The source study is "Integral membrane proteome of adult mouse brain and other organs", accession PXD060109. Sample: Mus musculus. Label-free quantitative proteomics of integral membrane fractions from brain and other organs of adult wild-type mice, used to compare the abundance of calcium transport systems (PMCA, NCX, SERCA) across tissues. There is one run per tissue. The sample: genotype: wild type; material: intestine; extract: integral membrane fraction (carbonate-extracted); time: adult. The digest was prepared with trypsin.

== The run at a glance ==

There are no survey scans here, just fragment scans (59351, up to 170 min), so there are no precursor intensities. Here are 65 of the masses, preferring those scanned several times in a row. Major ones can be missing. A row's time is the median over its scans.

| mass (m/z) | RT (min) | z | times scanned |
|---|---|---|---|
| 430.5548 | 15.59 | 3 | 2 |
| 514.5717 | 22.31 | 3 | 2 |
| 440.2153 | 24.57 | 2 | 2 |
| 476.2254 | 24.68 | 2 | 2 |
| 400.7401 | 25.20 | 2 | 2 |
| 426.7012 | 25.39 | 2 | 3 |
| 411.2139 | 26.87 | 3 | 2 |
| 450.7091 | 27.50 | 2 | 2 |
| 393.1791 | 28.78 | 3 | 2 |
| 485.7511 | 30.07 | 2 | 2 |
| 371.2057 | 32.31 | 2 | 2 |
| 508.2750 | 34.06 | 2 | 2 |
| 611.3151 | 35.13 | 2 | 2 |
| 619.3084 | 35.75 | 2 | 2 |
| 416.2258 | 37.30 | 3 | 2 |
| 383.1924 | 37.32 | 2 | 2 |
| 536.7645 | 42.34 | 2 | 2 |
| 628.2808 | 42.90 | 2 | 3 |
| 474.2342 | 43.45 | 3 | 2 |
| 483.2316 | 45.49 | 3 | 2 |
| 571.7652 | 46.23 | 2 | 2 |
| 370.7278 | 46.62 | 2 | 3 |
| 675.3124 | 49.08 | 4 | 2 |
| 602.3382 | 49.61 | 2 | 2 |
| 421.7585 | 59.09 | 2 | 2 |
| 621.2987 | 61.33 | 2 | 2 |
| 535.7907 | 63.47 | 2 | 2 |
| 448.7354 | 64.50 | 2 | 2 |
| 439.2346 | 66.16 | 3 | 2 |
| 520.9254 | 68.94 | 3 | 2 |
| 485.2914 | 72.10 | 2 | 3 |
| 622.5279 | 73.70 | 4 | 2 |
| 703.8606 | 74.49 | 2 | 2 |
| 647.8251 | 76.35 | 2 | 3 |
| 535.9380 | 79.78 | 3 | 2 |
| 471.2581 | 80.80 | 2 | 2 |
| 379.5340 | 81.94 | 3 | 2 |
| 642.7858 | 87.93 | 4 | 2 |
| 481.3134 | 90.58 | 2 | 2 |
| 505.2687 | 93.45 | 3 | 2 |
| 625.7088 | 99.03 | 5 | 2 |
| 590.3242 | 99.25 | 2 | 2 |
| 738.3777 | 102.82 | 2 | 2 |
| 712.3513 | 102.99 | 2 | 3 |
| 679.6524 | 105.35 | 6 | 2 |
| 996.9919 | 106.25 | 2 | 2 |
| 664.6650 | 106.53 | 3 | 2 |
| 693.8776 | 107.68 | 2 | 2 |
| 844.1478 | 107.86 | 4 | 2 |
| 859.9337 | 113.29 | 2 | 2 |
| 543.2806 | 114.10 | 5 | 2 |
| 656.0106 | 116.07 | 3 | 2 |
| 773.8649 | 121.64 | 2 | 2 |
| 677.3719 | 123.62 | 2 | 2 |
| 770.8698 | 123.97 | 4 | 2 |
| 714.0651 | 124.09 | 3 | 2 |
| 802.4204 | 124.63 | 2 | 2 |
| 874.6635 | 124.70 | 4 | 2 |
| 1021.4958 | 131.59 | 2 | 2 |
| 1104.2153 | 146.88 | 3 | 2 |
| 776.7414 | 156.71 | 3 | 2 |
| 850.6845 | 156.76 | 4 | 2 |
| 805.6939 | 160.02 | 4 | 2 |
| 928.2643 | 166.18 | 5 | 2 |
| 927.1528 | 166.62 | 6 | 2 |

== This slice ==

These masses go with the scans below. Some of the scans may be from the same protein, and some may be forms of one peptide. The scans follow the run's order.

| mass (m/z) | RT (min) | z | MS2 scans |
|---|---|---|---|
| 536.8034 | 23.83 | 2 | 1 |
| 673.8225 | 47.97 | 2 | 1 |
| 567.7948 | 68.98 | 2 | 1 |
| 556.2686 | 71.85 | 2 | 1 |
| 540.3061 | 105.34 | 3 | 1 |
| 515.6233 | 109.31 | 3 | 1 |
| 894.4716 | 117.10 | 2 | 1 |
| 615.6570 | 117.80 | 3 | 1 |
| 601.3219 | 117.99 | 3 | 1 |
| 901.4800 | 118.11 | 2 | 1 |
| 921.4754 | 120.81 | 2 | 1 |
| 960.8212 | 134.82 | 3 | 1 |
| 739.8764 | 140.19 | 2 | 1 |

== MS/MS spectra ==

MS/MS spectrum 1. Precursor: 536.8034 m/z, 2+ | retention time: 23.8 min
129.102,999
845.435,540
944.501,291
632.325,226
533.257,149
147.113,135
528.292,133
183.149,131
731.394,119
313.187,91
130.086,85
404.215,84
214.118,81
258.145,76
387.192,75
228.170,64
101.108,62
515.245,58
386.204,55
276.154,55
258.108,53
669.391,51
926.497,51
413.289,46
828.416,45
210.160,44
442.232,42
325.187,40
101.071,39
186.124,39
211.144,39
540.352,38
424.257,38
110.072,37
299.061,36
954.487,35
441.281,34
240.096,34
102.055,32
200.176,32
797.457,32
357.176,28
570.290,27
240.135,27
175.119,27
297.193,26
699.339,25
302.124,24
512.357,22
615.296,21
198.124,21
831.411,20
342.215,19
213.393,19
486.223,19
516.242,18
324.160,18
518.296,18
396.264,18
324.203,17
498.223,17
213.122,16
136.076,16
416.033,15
Suggested sequence: KVNVVEQEK (near certain, 99%)
From: Alpha-enolase (Eno1, P17182)
Matched peaks: 129.102 = y_1-H2O; 845.435 = y_7; 944.501 = y_8; 632.325 = y_5; 533.257 = y_4; 147.113 = y_1; 528.292 = prec-NH3++; 731.394 = y_6; 313.187 = internal VNV; 130.086 = y_1-NH3; 404.215 = y_3; 214.118 = internal VN; 258.145 = y_2-H2O; 387.192 = y_3-NH3; 228.170 = b_2; 101.108 = a_1; 515.245 = y_4-H2O; 386.204 = y_3-H2O; 276.154 = y_2; 258.108 = internal EQ; 669.391 = b_6; 926.497 = b_8; 413.289 = a_4; 828.416 = y_7-NH3; 210.160 = b_2-H2O; 442.232 = internal NVVE; 325.187 = b_3-NH3; 101.071 = imm. Q; 186.124 = internal VN-CO; 211.144 = b_2-NH3; 540.352 = b_5; 424.257 = b_4-NH3; 441.281 = b_4; 240.096 = internal EQ-H2O; 102.055 = imm. E; 200.176 = a_2; 797.457 = b_7; 357.176 = internal VEQ; 512.357 = a_5; 615.296 = y_5-NH3; 342.215 = b_3; 324.203 = b_3-H2O

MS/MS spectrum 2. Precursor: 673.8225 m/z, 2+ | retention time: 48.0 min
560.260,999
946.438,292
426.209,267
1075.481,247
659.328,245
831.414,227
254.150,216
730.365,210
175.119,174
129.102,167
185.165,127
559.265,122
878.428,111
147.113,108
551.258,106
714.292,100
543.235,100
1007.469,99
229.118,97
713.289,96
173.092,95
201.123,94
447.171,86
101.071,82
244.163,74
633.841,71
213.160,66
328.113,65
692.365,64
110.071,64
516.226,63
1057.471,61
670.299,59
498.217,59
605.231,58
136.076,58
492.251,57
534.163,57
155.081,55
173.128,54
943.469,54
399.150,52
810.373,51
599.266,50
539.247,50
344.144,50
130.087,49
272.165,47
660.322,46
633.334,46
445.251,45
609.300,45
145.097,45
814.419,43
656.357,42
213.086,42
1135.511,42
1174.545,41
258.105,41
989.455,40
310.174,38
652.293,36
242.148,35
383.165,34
Suggested sequence: ATVEDTAVPAGC(+57.02)R (near certain, 99%)
From: N-acetylglucosamine-1-phosphodiester alpha-N-acetylglucosaminidase (Nagpa, Q8BJ48)
Matched peaks: 560.260 = y_5; 946.438 = y_9; 1075.481 = y_10; 659.328 = y_6; 831.414 = y_8; 254.150 = b_3-H2O; 730.365 = y_7; 175.119 = y_1; 543.235 = y_5-NH3; 229.118 = internal VE; 173.092 = b_2; 201.123 = internal TV; 244.163 = a_3; 516.226 = b_5; 1057.471 = y_10-H2O; 670.299 = b_7-H2O; 498.217 = b_5-H2O; 155.081 = b_2-H2O; 173.128 = internal TV-CO; 599.266 = b_6-H2O; 344.144 = internal VED; 145.097 = a_2; 1174.545 = y_11
Likely also present: VLQEGETVTM(+15.99)PK [z=2] - 147.113 = y_1; 213.160 = b_2; 492.251 = y_4; 692.365 = y_6; 878.428 = y_8; 1007.469 = y_9

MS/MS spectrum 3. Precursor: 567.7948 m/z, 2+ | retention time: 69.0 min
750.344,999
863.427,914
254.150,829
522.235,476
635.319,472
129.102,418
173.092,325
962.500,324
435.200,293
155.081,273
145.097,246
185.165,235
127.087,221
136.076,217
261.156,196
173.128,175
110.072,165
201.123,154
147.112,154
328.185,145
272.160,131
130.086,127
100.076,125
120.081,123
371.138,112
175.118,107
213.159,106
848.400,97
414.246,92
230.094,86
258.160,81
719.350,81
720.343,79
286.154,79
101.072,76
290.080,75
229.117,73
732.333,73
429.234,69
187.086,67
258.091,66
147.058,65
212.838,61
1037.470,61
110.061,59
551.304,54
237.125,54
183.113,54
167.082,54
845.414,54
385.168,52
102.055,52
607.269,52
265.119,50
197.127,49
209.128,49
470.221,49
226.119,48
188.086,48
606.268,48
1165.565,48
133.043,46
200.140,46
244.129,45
Suggested sequence: ATVLDLSC(+71.04)NK (very likely, 90%)
From: Leucine-rich repeat-containing protein 59 (Lrrc59, Q922Q8)
Matched peaks: 750.344 = y_6; 863.427 = y_7; 254.150 = b_3-H2O; 522.235 = y_4; 635.319 = y_5; 129.102 = y_1-H2O; 173.092 = b_2; 962.500 = y_8; 435.200 = y_3; 155.081 = b_2-H2O; 145.097 = a_2; 185.165 = internal VL-CO; 261.156 = y_2; 173.128 = internal TV-CO; 201.123 = internal TV; 147.112 = y_1; 328.185 = internal VLD; 272.160 = b_3; 130.086 = y_1-NH3; 213.159 = internal VL; 229.117 = internal LD; 732.333 = y_6-H2O; 429.234 = internal TVLD; 183.113 = internal TV-H2O; 845.414 = y_7-H2O; 244.129 = y_2-NH3

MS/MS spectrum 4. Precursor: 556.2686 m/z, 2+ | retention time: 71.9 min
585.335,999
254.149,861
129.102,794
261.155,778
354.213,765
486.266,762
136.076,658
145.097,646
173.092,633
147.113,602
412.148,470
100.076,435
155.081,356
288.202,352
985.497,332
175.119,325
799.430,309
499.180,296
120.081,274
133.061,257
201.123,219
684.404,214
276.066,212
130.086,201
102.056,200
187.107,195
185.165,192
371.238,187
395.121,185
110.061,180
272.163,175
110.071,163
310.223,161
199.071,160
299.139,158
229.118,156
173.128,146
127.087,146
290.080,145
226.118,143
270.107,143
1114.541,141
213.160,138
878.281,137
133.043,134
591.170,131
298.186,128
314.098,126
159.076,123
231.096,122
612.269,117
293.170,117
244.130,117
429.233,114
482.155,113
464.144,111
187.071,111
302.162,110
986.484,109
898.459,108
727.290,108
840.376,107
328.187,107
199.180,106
Relative to scan 3, the neutral mass is about 23.05 Da lighter. The peaks in common include that scan's b_2, b_3, y_1 and y_2. Moved by the same mass: scan 3's y_3 to 412.148, y_4 to 499.180, y_5 to 612.269, y_6 to 727.290, y_7 to 840.376.
Suggested sequence: ATVLDLSC(+47.98)NK (very likely, 90%)
From: Leucine-rich repeat-containing protein 59 (Lrrc59, Q922Q8)
Matched peaks: 254.149 = b_3-H2O; 129.102 = y_1-H2O; 261.155 = y_2; 145.097 = a_2; 173.092 = b_2; 147.113 = y_1; 412.148 = y_3; 155.081 = b_2-H2O; 499.180 = y_4; 130.086 = y_1-NH3; 395.121 = y_3-NH3; 272.163 = b_3; 612.269 = y_5; 244.130 = y_2-NH3; 429.233 = internal TVLD; 482.155 = y_4-NH3; 727.290 = y_6; 840.376 = y_7; 328.187 = internal VLD

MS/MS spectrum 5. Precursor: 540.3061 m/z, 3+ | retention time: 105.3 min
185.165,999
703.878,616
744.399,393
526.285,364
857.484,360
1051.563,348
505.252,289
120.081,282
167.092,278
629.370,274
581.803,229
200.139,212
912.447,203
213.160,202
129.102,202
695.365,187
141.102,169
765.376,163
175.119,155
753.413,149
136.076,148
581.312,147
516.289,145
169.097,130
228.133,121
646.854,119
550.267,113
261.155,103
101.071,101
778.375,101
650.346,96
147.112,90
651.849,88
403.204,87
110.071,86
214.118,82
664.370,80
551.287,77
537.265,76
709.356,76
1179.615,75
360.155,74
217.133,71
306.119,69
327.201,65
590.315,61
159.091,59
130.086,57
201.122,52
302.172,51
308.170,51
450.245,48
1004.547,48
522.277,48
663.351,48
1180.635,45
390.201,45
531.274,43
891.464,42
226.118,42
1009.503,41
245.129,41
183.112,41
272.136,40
Suggested sequence: LVNLQH(+57.02)LDLLNNR (likely, 75%)
From: Leucine-rich repeat-containing protein 59 (Lrrc59, Q922Q8), if the peptide is right
Matched peaks: 185.165 = a_2; 703.878 = y_11++; 744.399 = y_6; 526.285 = y_8++; 857.484 = y_7; 1051.563 = y_8; 629.370 = y_5; 581.803 = y_9-NH3++; 200.139 = internal NL-CO; 213.160 = b_2; 695.365 = y_11-NH3++; 175.119 = y_1; 753.413 = y_12++; 581.312 = y_9-H2O++; 516.289 = y_4; 228.133 = internal NL; 646.854 = y_10++; 101.071 = imm. Q; 403.204 = y_3; 110.071 = imm. H; 214.118 = internal VN; 1179.615 = y_9; 327.201 = b_3; 590.315 = y_9++; 308.170 = internal H(+57.02)L; 272.136 = y_2-NH3

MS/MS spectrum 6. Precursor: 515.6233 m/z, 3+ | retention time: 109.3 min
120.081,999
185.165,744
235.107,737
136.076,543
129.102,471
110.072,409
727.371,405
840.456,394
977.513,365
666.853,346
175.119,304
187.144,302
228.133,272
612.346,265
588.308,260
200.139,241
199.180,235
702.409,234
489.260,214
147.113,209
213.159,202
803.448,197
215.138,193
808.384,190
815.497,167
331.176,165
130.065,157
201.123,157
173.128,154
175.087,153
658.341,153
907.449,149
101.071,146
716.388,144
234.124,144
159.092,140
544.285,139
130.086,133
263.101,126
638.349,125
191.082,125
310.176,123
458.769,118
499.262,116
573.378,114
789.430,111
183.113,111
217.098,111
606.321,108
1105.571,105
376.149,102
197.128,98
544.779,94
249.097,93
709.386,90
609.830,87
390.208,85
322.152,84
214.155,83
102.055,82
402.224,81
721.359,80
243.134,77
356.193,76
Suggested sequence: LVNLQHLDLLN(-17.03)NR (long shot, 35%) / LVNLQHLDLLNN(-17.03)R (long shot, 35%)
Localization is not certain.
From: Leucine-rich repeat-containing protein 59 (Lrrc59, Q922Q8), if the peptide is right
Matched peaks (first sequence): 185.165 = a_2; 110.072 = imm. H; 727.371 = y_6; 840.456 = y_7; 977.513 = y_8; 666.853 = y_11++; 175.119 = y_1; 612.346 = y_5; 489.260 = y_8++; 213.159 = b_2; 658.341 = y_11-NH3++; 101.071 = imm. Q; 716.388 = y_12++; 544.285 = y_9-H2O++; 310.176 = b_3-NH3; 499.262 = y_4; 1105.571 = y_9; 544.779 = y_9-NH3++; 609.830 = y_10++; 356.193 = internal NLQ

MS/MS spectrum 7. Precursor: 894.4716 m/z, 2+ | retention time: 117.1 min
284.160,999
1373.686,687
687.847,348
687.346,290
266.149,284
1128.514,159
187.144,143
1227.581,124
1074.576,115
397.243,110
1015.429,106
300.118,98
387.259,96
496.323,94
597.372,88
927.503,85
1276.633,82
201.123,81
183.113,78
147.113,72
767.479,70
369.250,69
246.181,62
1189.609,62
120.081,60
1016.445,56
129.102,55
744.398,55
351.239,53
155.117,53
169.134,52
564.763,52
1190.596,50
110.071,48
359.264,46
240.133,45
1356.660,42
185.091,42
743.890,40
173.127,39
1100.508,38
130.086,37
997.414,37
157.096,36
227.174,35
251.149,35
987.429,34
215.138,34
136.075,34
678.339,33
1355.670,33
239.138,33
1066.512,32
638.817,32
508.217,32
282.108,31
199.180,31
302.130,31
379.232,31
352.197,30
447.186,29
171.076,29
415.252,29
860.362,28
Suggested sequence: LSTLPSDFC(+57.02)GLTHLVK (near certain, 99%)
From: Leucine-rich repeat-containing protein 59 (Lrrc59, Q922Q8)
Matched peaks: 284.160 = b_3-H2O; 1373.686 = y_12; 687.847 = y_12++ isotope; 687.346 = y_12++; 187.144 = internal TL-CO; 1074.576 = y_9; 397.243 = b_4-H2O; 300.118 = internal PSD; 387.259 = a_4; 496.323 = y_4; 597.372 = y_5; 927.503 = y_8; 1276.633 = y_11; 201.123 = b_2; 183.113 = b_2-H2O; 147.113 = y_1; 767.479 = y_7; 246.181 = y_2; 1189.609 = y_10; 120.081 = imm. F; 129.102 = y_1-H2O; 110.071 = imm. H; 359.264 = y_3; 1356.660 = y_12-NH3; 185.091 = internal PS; 743.890 = y_13++; 173.127 = a_2; 130.086 = y_1-NH3; 157.096 = internal PS-CO; 251.149 = internal HL; 215.138 = internal TL; 678.339 = y_12-H2O++; 1355.670 = y_12-H2O; 638.817 = y_11++; 282.108 = internal PSD-H2O; 352.197 = internal LTH; 447.186 = internal PSDF; 415.252 = b_4

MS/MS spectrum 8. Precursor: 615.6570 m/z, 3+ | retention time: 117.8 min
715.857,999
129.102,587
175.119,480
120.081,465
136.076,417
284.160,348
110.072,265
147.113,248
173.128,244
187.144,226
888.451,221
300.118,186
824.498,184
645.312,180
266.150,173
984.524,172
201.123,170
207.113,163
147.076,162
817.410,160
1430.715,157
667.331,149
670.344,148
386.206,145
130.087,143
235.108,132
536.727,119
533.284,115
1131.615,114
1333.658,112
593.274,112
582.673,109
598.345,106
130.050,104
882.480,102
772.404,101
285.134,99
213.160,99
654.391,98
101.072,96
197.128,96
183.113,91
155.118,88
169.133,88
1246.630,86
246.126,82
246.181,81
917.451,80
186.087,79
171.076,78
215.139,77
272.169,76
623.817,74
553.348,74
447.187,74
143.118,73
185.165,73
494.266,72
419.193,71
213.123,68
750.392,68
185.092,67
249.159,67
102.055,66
Compared with scan 7, the neutral mass is about 57.02 Da heavier. The peaks in common include that scan's b_2, y_1 and y_2. Shifted by that mass: that scan's y_4 to 553.348, y_5 to 654.391, y_7 to 824.498, y_8 to 984.524, y_10 to 1246.630.
Suggested sequence: LSTLPSDFC(+57.02)GLTH(+57.02)LVK (likely, 75%)
From: Leucine-rich repeat-containing protein 59 (Lrrc59, Q922Q8), if the peptide is right
Matched peaks: 715.857 = y_12++; 129.102 = y_1-H2O; 120.081 = imm. F; 284.160 = b_3-H2O; 110.072 = imm. H; 147.113 = y_1; 173.128 = a_2; 187.144 = internal TL-CO; 300.118 = internal PSD; 824.498 = y_7; 984.524 = y_8; 201.123 = b_2; 1430.715 = y_12; 667.331 = y_11++; 130.087 = y_1-NH3; 1333.658 = y_11; 772.404 = y_13++; 213.160 = internal LV; 654.391 = y_5; 197.128 = internal TL-H2O; 183.113 = b_2-H2O; 1246.630 = y_10; 246.181 = y_2; 215.139 = internal TL; 623.817 = y_10++; 553.348 = y_4; 447.187 = internal PSDF; 185.165 = internal LV-CO; 185.092 = internal PS

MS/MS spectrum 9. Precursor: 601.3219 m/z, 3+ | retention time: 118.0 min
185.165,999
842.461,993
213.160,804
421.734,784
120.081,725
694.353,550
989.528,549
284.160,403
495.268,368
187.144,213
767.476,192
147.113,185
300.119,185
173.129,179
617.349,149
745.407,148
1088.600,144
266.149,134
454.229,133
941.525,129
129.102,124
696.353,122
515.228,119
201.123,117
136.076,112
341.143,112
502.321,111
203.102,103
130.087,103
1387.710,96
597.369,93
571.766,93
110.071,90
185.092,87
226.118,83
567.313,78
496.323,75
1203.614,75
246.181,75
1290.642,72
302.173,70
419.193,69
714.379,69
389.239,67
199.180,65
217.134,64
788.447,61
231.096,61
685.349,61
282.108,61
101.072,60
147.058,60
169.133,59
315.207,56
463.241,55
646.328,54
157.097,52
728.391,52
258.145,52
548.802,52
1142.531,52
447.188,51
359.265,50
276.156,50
Relative to scan 7, this peptide measures about 14.02 Da heavier. Recurring here: scan 7's b_2, y_1, y_2, y_3, y_4, y_5 and y_7. Shifted by that mass: scan 7's y_8 to 941.525, y_9 to 1088.600, y_10 to 1203.614, y_11 to 1290.642, y_12 to 1387.710.
Suggested sequence: LSTLPSDFC(+71.04)GLTHLVK (very likely, 90%)
From: Leucine-rich repeat-containing protein 59 (Lrrc59, Q922Q8)
Matched peaks: 120.081 = imm. F; 694.353 = y_12++; 284.160 = b_3-H2O; 767.476 = y_7; 147.113 = y_1; 300.119 = internal PSD; 173.129 = a_2; 1088.600 = y_9; 941.525 = y_8; 129.102 = y_1-H2O; 696.353 = b_7-H2O; 201.123 = b_2; 130.087 = y_1-NH3; 1387.710 = y_12; 597.369 = y_5; 110.071 = imm. H; 496.323 = y_4; 1203.614 = y_10; 246.181 = y_2; 1290.642 = y_11; 302.173 = b_3; 714.379 = b_7; 685.349 = y_12-H2O++; 282.108 = internal PSD-H2O; 447.188 = internal PSDF; 359.265 = y_3

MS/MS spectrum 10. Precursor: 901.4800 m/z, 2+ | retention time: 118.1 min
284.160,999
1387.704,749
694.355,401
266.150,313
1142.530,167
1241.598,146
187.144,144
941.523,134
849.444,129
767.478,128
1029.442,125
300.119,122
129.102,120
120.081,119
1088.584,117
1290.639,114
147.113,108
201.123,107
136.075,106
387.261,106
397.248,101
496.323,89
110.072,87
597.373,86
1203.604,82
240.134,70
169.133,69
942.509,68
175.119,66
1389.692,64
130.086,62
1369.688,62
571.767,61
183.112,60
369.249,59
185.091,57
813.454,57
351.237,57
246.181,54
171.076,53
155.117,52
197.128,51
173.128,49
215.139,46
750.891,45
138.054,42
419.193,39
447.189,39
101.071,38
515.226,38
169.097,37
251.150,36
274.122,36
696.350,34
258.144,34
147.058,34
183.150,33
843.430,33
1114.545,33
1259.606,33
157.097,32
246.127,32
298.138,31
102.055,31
Same neutral mass as scan 9, in a different charge state and at about the same time. The peaks in common include that scan's y_5, y_7, y_8, y_9, y_10, y_11, y_12 and y_12++.
Suggested sequence: LSTLPSDFC(+71.04)GLTHLVK (very likely, 90%)
From: Leucine-rich repeat-containing protein 59 (Lrrc59, Q922Q8)
Matched peaks: 284.160 = b_3-H2O; 1387.704 = y_12; 694.355 = y_12++; 187.144 = internal TL-CO; 941.523 = y_8; 767.478 = y_7; 300.119 = internal PSD; 129.102 = y_1-H2O; 120.081 = imm. F; 1088.584 = y_9; 1290.639 = y_11; 147.113 = y_1; 201.123 = b_2; 397.248 = b_4-H2O; 496.323 = y_4; 110.072 = imm. H; 597.373 = y_5; 1203.604 = y_10; 130.086 = y_1-NH3; 1369.688 = y_12-H2O; 183.112 = b_2-H2O; 185.091 = internal PS; 246.181 = y_2; 197.128 = internal TL-H2O; 173.128 = a_2; 215.139 = internal TL; 750.891 = y_13++; 447.189 = internal PSDF; 251.150 = internal HL; 696.350 = b_7-H2O; 843.430 = b_8-H2O; 157.097 = internal PS-CO

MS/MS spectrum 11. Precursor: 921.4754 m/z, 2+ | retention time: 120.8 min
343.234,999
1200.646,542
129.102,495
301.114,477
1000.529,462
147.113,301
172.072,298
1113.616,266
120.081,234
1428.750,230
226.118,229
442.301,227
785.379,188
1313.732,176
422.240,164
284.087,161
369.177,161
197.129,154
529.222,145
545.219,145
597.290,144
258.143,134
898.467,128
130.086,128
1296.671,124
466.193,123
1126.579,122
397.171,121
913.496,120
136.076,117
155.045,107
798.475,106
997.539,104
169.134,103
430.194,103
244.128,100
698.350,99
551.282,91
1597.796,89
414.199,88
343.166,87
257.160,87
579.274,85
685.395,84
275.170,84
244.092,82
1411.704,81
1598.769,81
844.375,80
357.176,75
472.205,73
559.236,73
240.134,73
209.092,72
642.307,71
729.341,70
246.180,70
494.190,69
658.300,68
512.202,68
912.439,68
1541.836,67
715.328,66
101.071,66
Suggested sequence: GNELDLSLSDLNEVPVK (near certain, 99%)
From: Leucine-rich repeat-containing protein 59 (Lrrc59, Q922Q8)
Matched peaks: 343.234 = y_3; 1200.646 = y_11; 129.102 = y_1-H2O; 301.114 = b_3; 1000.529 = y_9; 147.113 = y_1; 172.072 = b_2; 1113.616 = y_10; 1428.750 = y_13; 442.301 = y_4; 1313.732 = y_12; 284.087 = b_3-NH3; 197.129 = internal VP; 529.222 = b_5; 130.086 = y_1-NH3; 397.171 = b_4-NH3; 913.496 = y_8; 155.045 = b_2-NH3; 798.475 = y_7; 169.134 = internal VP-CO; 430.194 = internal SDLN; 414.199 = b_4; 685.395 = y_6; 244.092 = internal NE; 357.176 = internal NEL; 472.205 = internal NELD; 642.307 = b_6; 729.341 = b_7; 246.180 = y_2; 512.202 = b_5-NH3; 912.439 = b_9-NH3; 1541.836 = y_14

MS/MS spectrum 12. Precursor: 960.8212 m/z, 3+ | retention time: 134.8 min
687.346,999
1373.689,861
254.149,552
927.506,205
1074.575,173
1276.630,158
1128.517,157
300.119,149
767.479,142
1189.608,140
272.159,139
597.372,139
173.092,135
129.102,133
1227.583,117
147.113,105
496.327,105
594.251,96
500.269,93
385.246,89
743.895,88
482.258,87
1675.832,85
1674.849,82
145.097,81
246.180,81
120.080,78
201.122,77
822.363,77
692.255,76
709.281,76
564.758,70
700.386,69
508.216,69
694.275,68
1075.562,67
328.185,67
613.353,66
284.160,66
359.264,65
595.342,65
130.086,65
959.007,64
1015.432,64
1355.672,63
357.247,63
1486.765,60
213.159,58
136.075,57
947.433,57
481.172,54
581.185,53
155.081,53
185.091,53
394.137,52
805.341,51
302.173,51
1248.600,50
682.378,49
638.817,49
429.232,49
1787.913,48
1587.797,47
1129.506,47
Compared with scan 4, this peptide measures about 1768.92 Da heavier. Recurring here: that scan's b_2, b_3 and y_1.
Suggested sequence: ATVLDLSC(+47.98)NKLSTLPSDFC(+57.02)GLTHLVK (likely, 75%)
From: Leucine-rich repeat-containing protein 59 (Lrrc59, Q922Q8), if the peptide is right
Matched peaks: 687.346 = y_12++; 1373.689 = y_12; 254.149 = b_3-H2O; 927.506 = y_8; 1074.575 = y_9; 1276.630 = y_11; 300.119 = internal PSD; 767.479 = y_7; 1189.608 = y_10; 272.159 = b_3; 597.372 = y_5; 173.092 = b_2; 129.102 = y_1-H2O; 147.113 = y_1; 496.327 = y_4; 500.269 = b_5; 385.246 = b_4; 743.895 = y_13++; 482.258 = b_5-H2O; 1674.849 = y_15; 145.097 = a_2; 246.180 = y_2; 120.080 = imm. F; 201.122 = internal TV; 700.386 = b_7; 328.185 = internal VLD; 613.353 = b_6; 284.160 = internal LST-H2O; 359.264 = y_3; 595.342 = b_6-H2O; 130.086 = y_1-NH3; 1355.672 = y_12-H2O; 357.247 = a_4; 1486.765 = y_13; 213.159 = internal VL; 481.172 = internal SC(+47.98)NK; 155.081 = b_2-H2O; 185.091 = internal PS; 394.137 = internal C(+47.98)NK; 302.173 = internal LST; 1248.600 = y_22++; 682.378 = b_7-H2O; 638.817 = y_11++; 429.232 = internal TVLD; 1787.913 = y_16; 1587.797 = y_14

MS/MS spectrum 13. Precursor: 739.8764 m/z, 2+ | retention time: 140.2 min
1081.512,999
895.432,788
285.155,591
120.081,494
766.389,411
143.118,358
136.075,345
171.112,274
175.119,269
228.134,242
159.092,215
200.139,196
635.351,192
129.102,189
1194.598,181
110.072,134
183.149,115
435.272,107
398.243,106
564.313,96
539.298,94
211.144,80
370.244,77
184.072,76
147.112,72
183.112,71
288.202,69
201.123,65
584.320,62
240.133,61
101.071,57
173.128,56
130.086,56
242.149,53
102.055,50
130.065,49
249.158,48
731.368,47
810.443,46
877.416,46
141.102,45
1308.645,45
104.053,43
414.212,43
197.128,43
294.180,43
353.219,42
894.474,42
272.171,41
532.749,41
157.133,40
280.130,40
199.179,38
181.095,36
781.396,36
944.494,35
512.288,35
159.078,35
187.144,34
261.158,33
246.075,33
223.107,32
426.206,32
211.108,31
Suggested sequence: GLNLWEMAEFLR (near certain, 99%)
From: N-acetylglucosamine-1-phosphodiester alpha-N-acetylglucosaminidase (Nagpa, Q8BJ48)
Matched peaks: 1081.512 = y_8; 895.432 = y_7; 285.155 = b_3; 120.081 = imm. F; 766.389 = y_6; 143.118 = a_2; 171.112 = b_2; 175.119 = y_1; 228.134 = internal LN; 159.092 = imm. W; 200.139 = internal LN-CO; 635.351 = y_5; 1194.598 = y_9; 435.272 = y_3; 398.243 = b_4; 564.313 = y_4; 370.244 = a_4; 288.202 = y_2; 584.320 = b_5; 102.055 = imm. E; 731.368 = prec-NH3++; 877.416 = y_7-H2O; 1308.645 = y_10; 104.053 = imm. M; 414.212 = internal NLW; 532.749 = y_8-NH3++; 261.158 = internal FL

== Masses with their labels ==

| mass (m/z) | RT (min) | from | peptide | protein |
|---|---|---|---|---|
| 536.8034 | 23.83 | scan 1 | KVNVVEQEK | Eno1 |
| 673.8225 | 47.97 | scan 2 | ATVEDTAVPAGC(+57.02)R | Nagpa |
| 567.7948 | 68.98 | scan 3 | ATVLDLSC(+71.04)NK | Lrrc59 |
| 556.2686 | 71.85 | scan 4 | ATVLDLSC(+47.98)NK | Lrrc59 |
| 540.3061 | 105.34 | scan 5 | LVNLQH(+57.02)LDLLNNR (uncertain) | Lrrc59, if the peptide is right |
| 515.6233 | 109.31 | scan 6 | LVNLQHLDLLN(-17.03)NR (only a guess) | Lrrc59, if the peptide is right |
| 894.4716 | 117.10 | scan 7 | LSTLPSDFC(+57.02)GLTHLVK | Lrrc59 |
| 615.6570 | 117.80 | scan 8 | LSTLPSDFC(+57.02)GLTH(+57.02)LVK (uncertain) | Lrrc59, if the peptide is right |
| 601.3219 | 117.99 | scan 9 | LSTLPSDFC(+71.04)GLTHLVK | Lrrc59 |
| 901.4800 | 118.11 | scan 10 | LSTLPSDFC(+71.04)GLTHLVK | Lrrc59 |
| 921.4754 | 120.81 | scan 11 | GNELDLSLSDLNEVPVK | Lrrc59 |
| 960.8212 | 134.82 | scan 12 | ATVLDLSC(+47.98)NKLSTLPSDFC(+57.02)GLTHLVK (uncertain) | Lrrc59, if the peptide is right |
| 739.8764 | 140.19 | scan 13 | GLNLWEMAEFLR | Nagpa |

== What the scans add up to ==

- Scans 2 and 13: 2 peptides of N-acetylglucosamine-1-phosphodiester alpha-N-acetylglucosaminidase (Nagpa, Q8BJ48). These scans cover residues 122-134 and 265-276 of its 517 residues.
- Scans 3, 4, 7, 9, 10 and 11: 3 peptides of Leucine-rich repeat-containing protein 59 (Lrrc59, Q922Q8). These scans cover residues 17-33 and 41-66 of its 307 residues. Scans 5, 6, 8 and 12 may belong here too.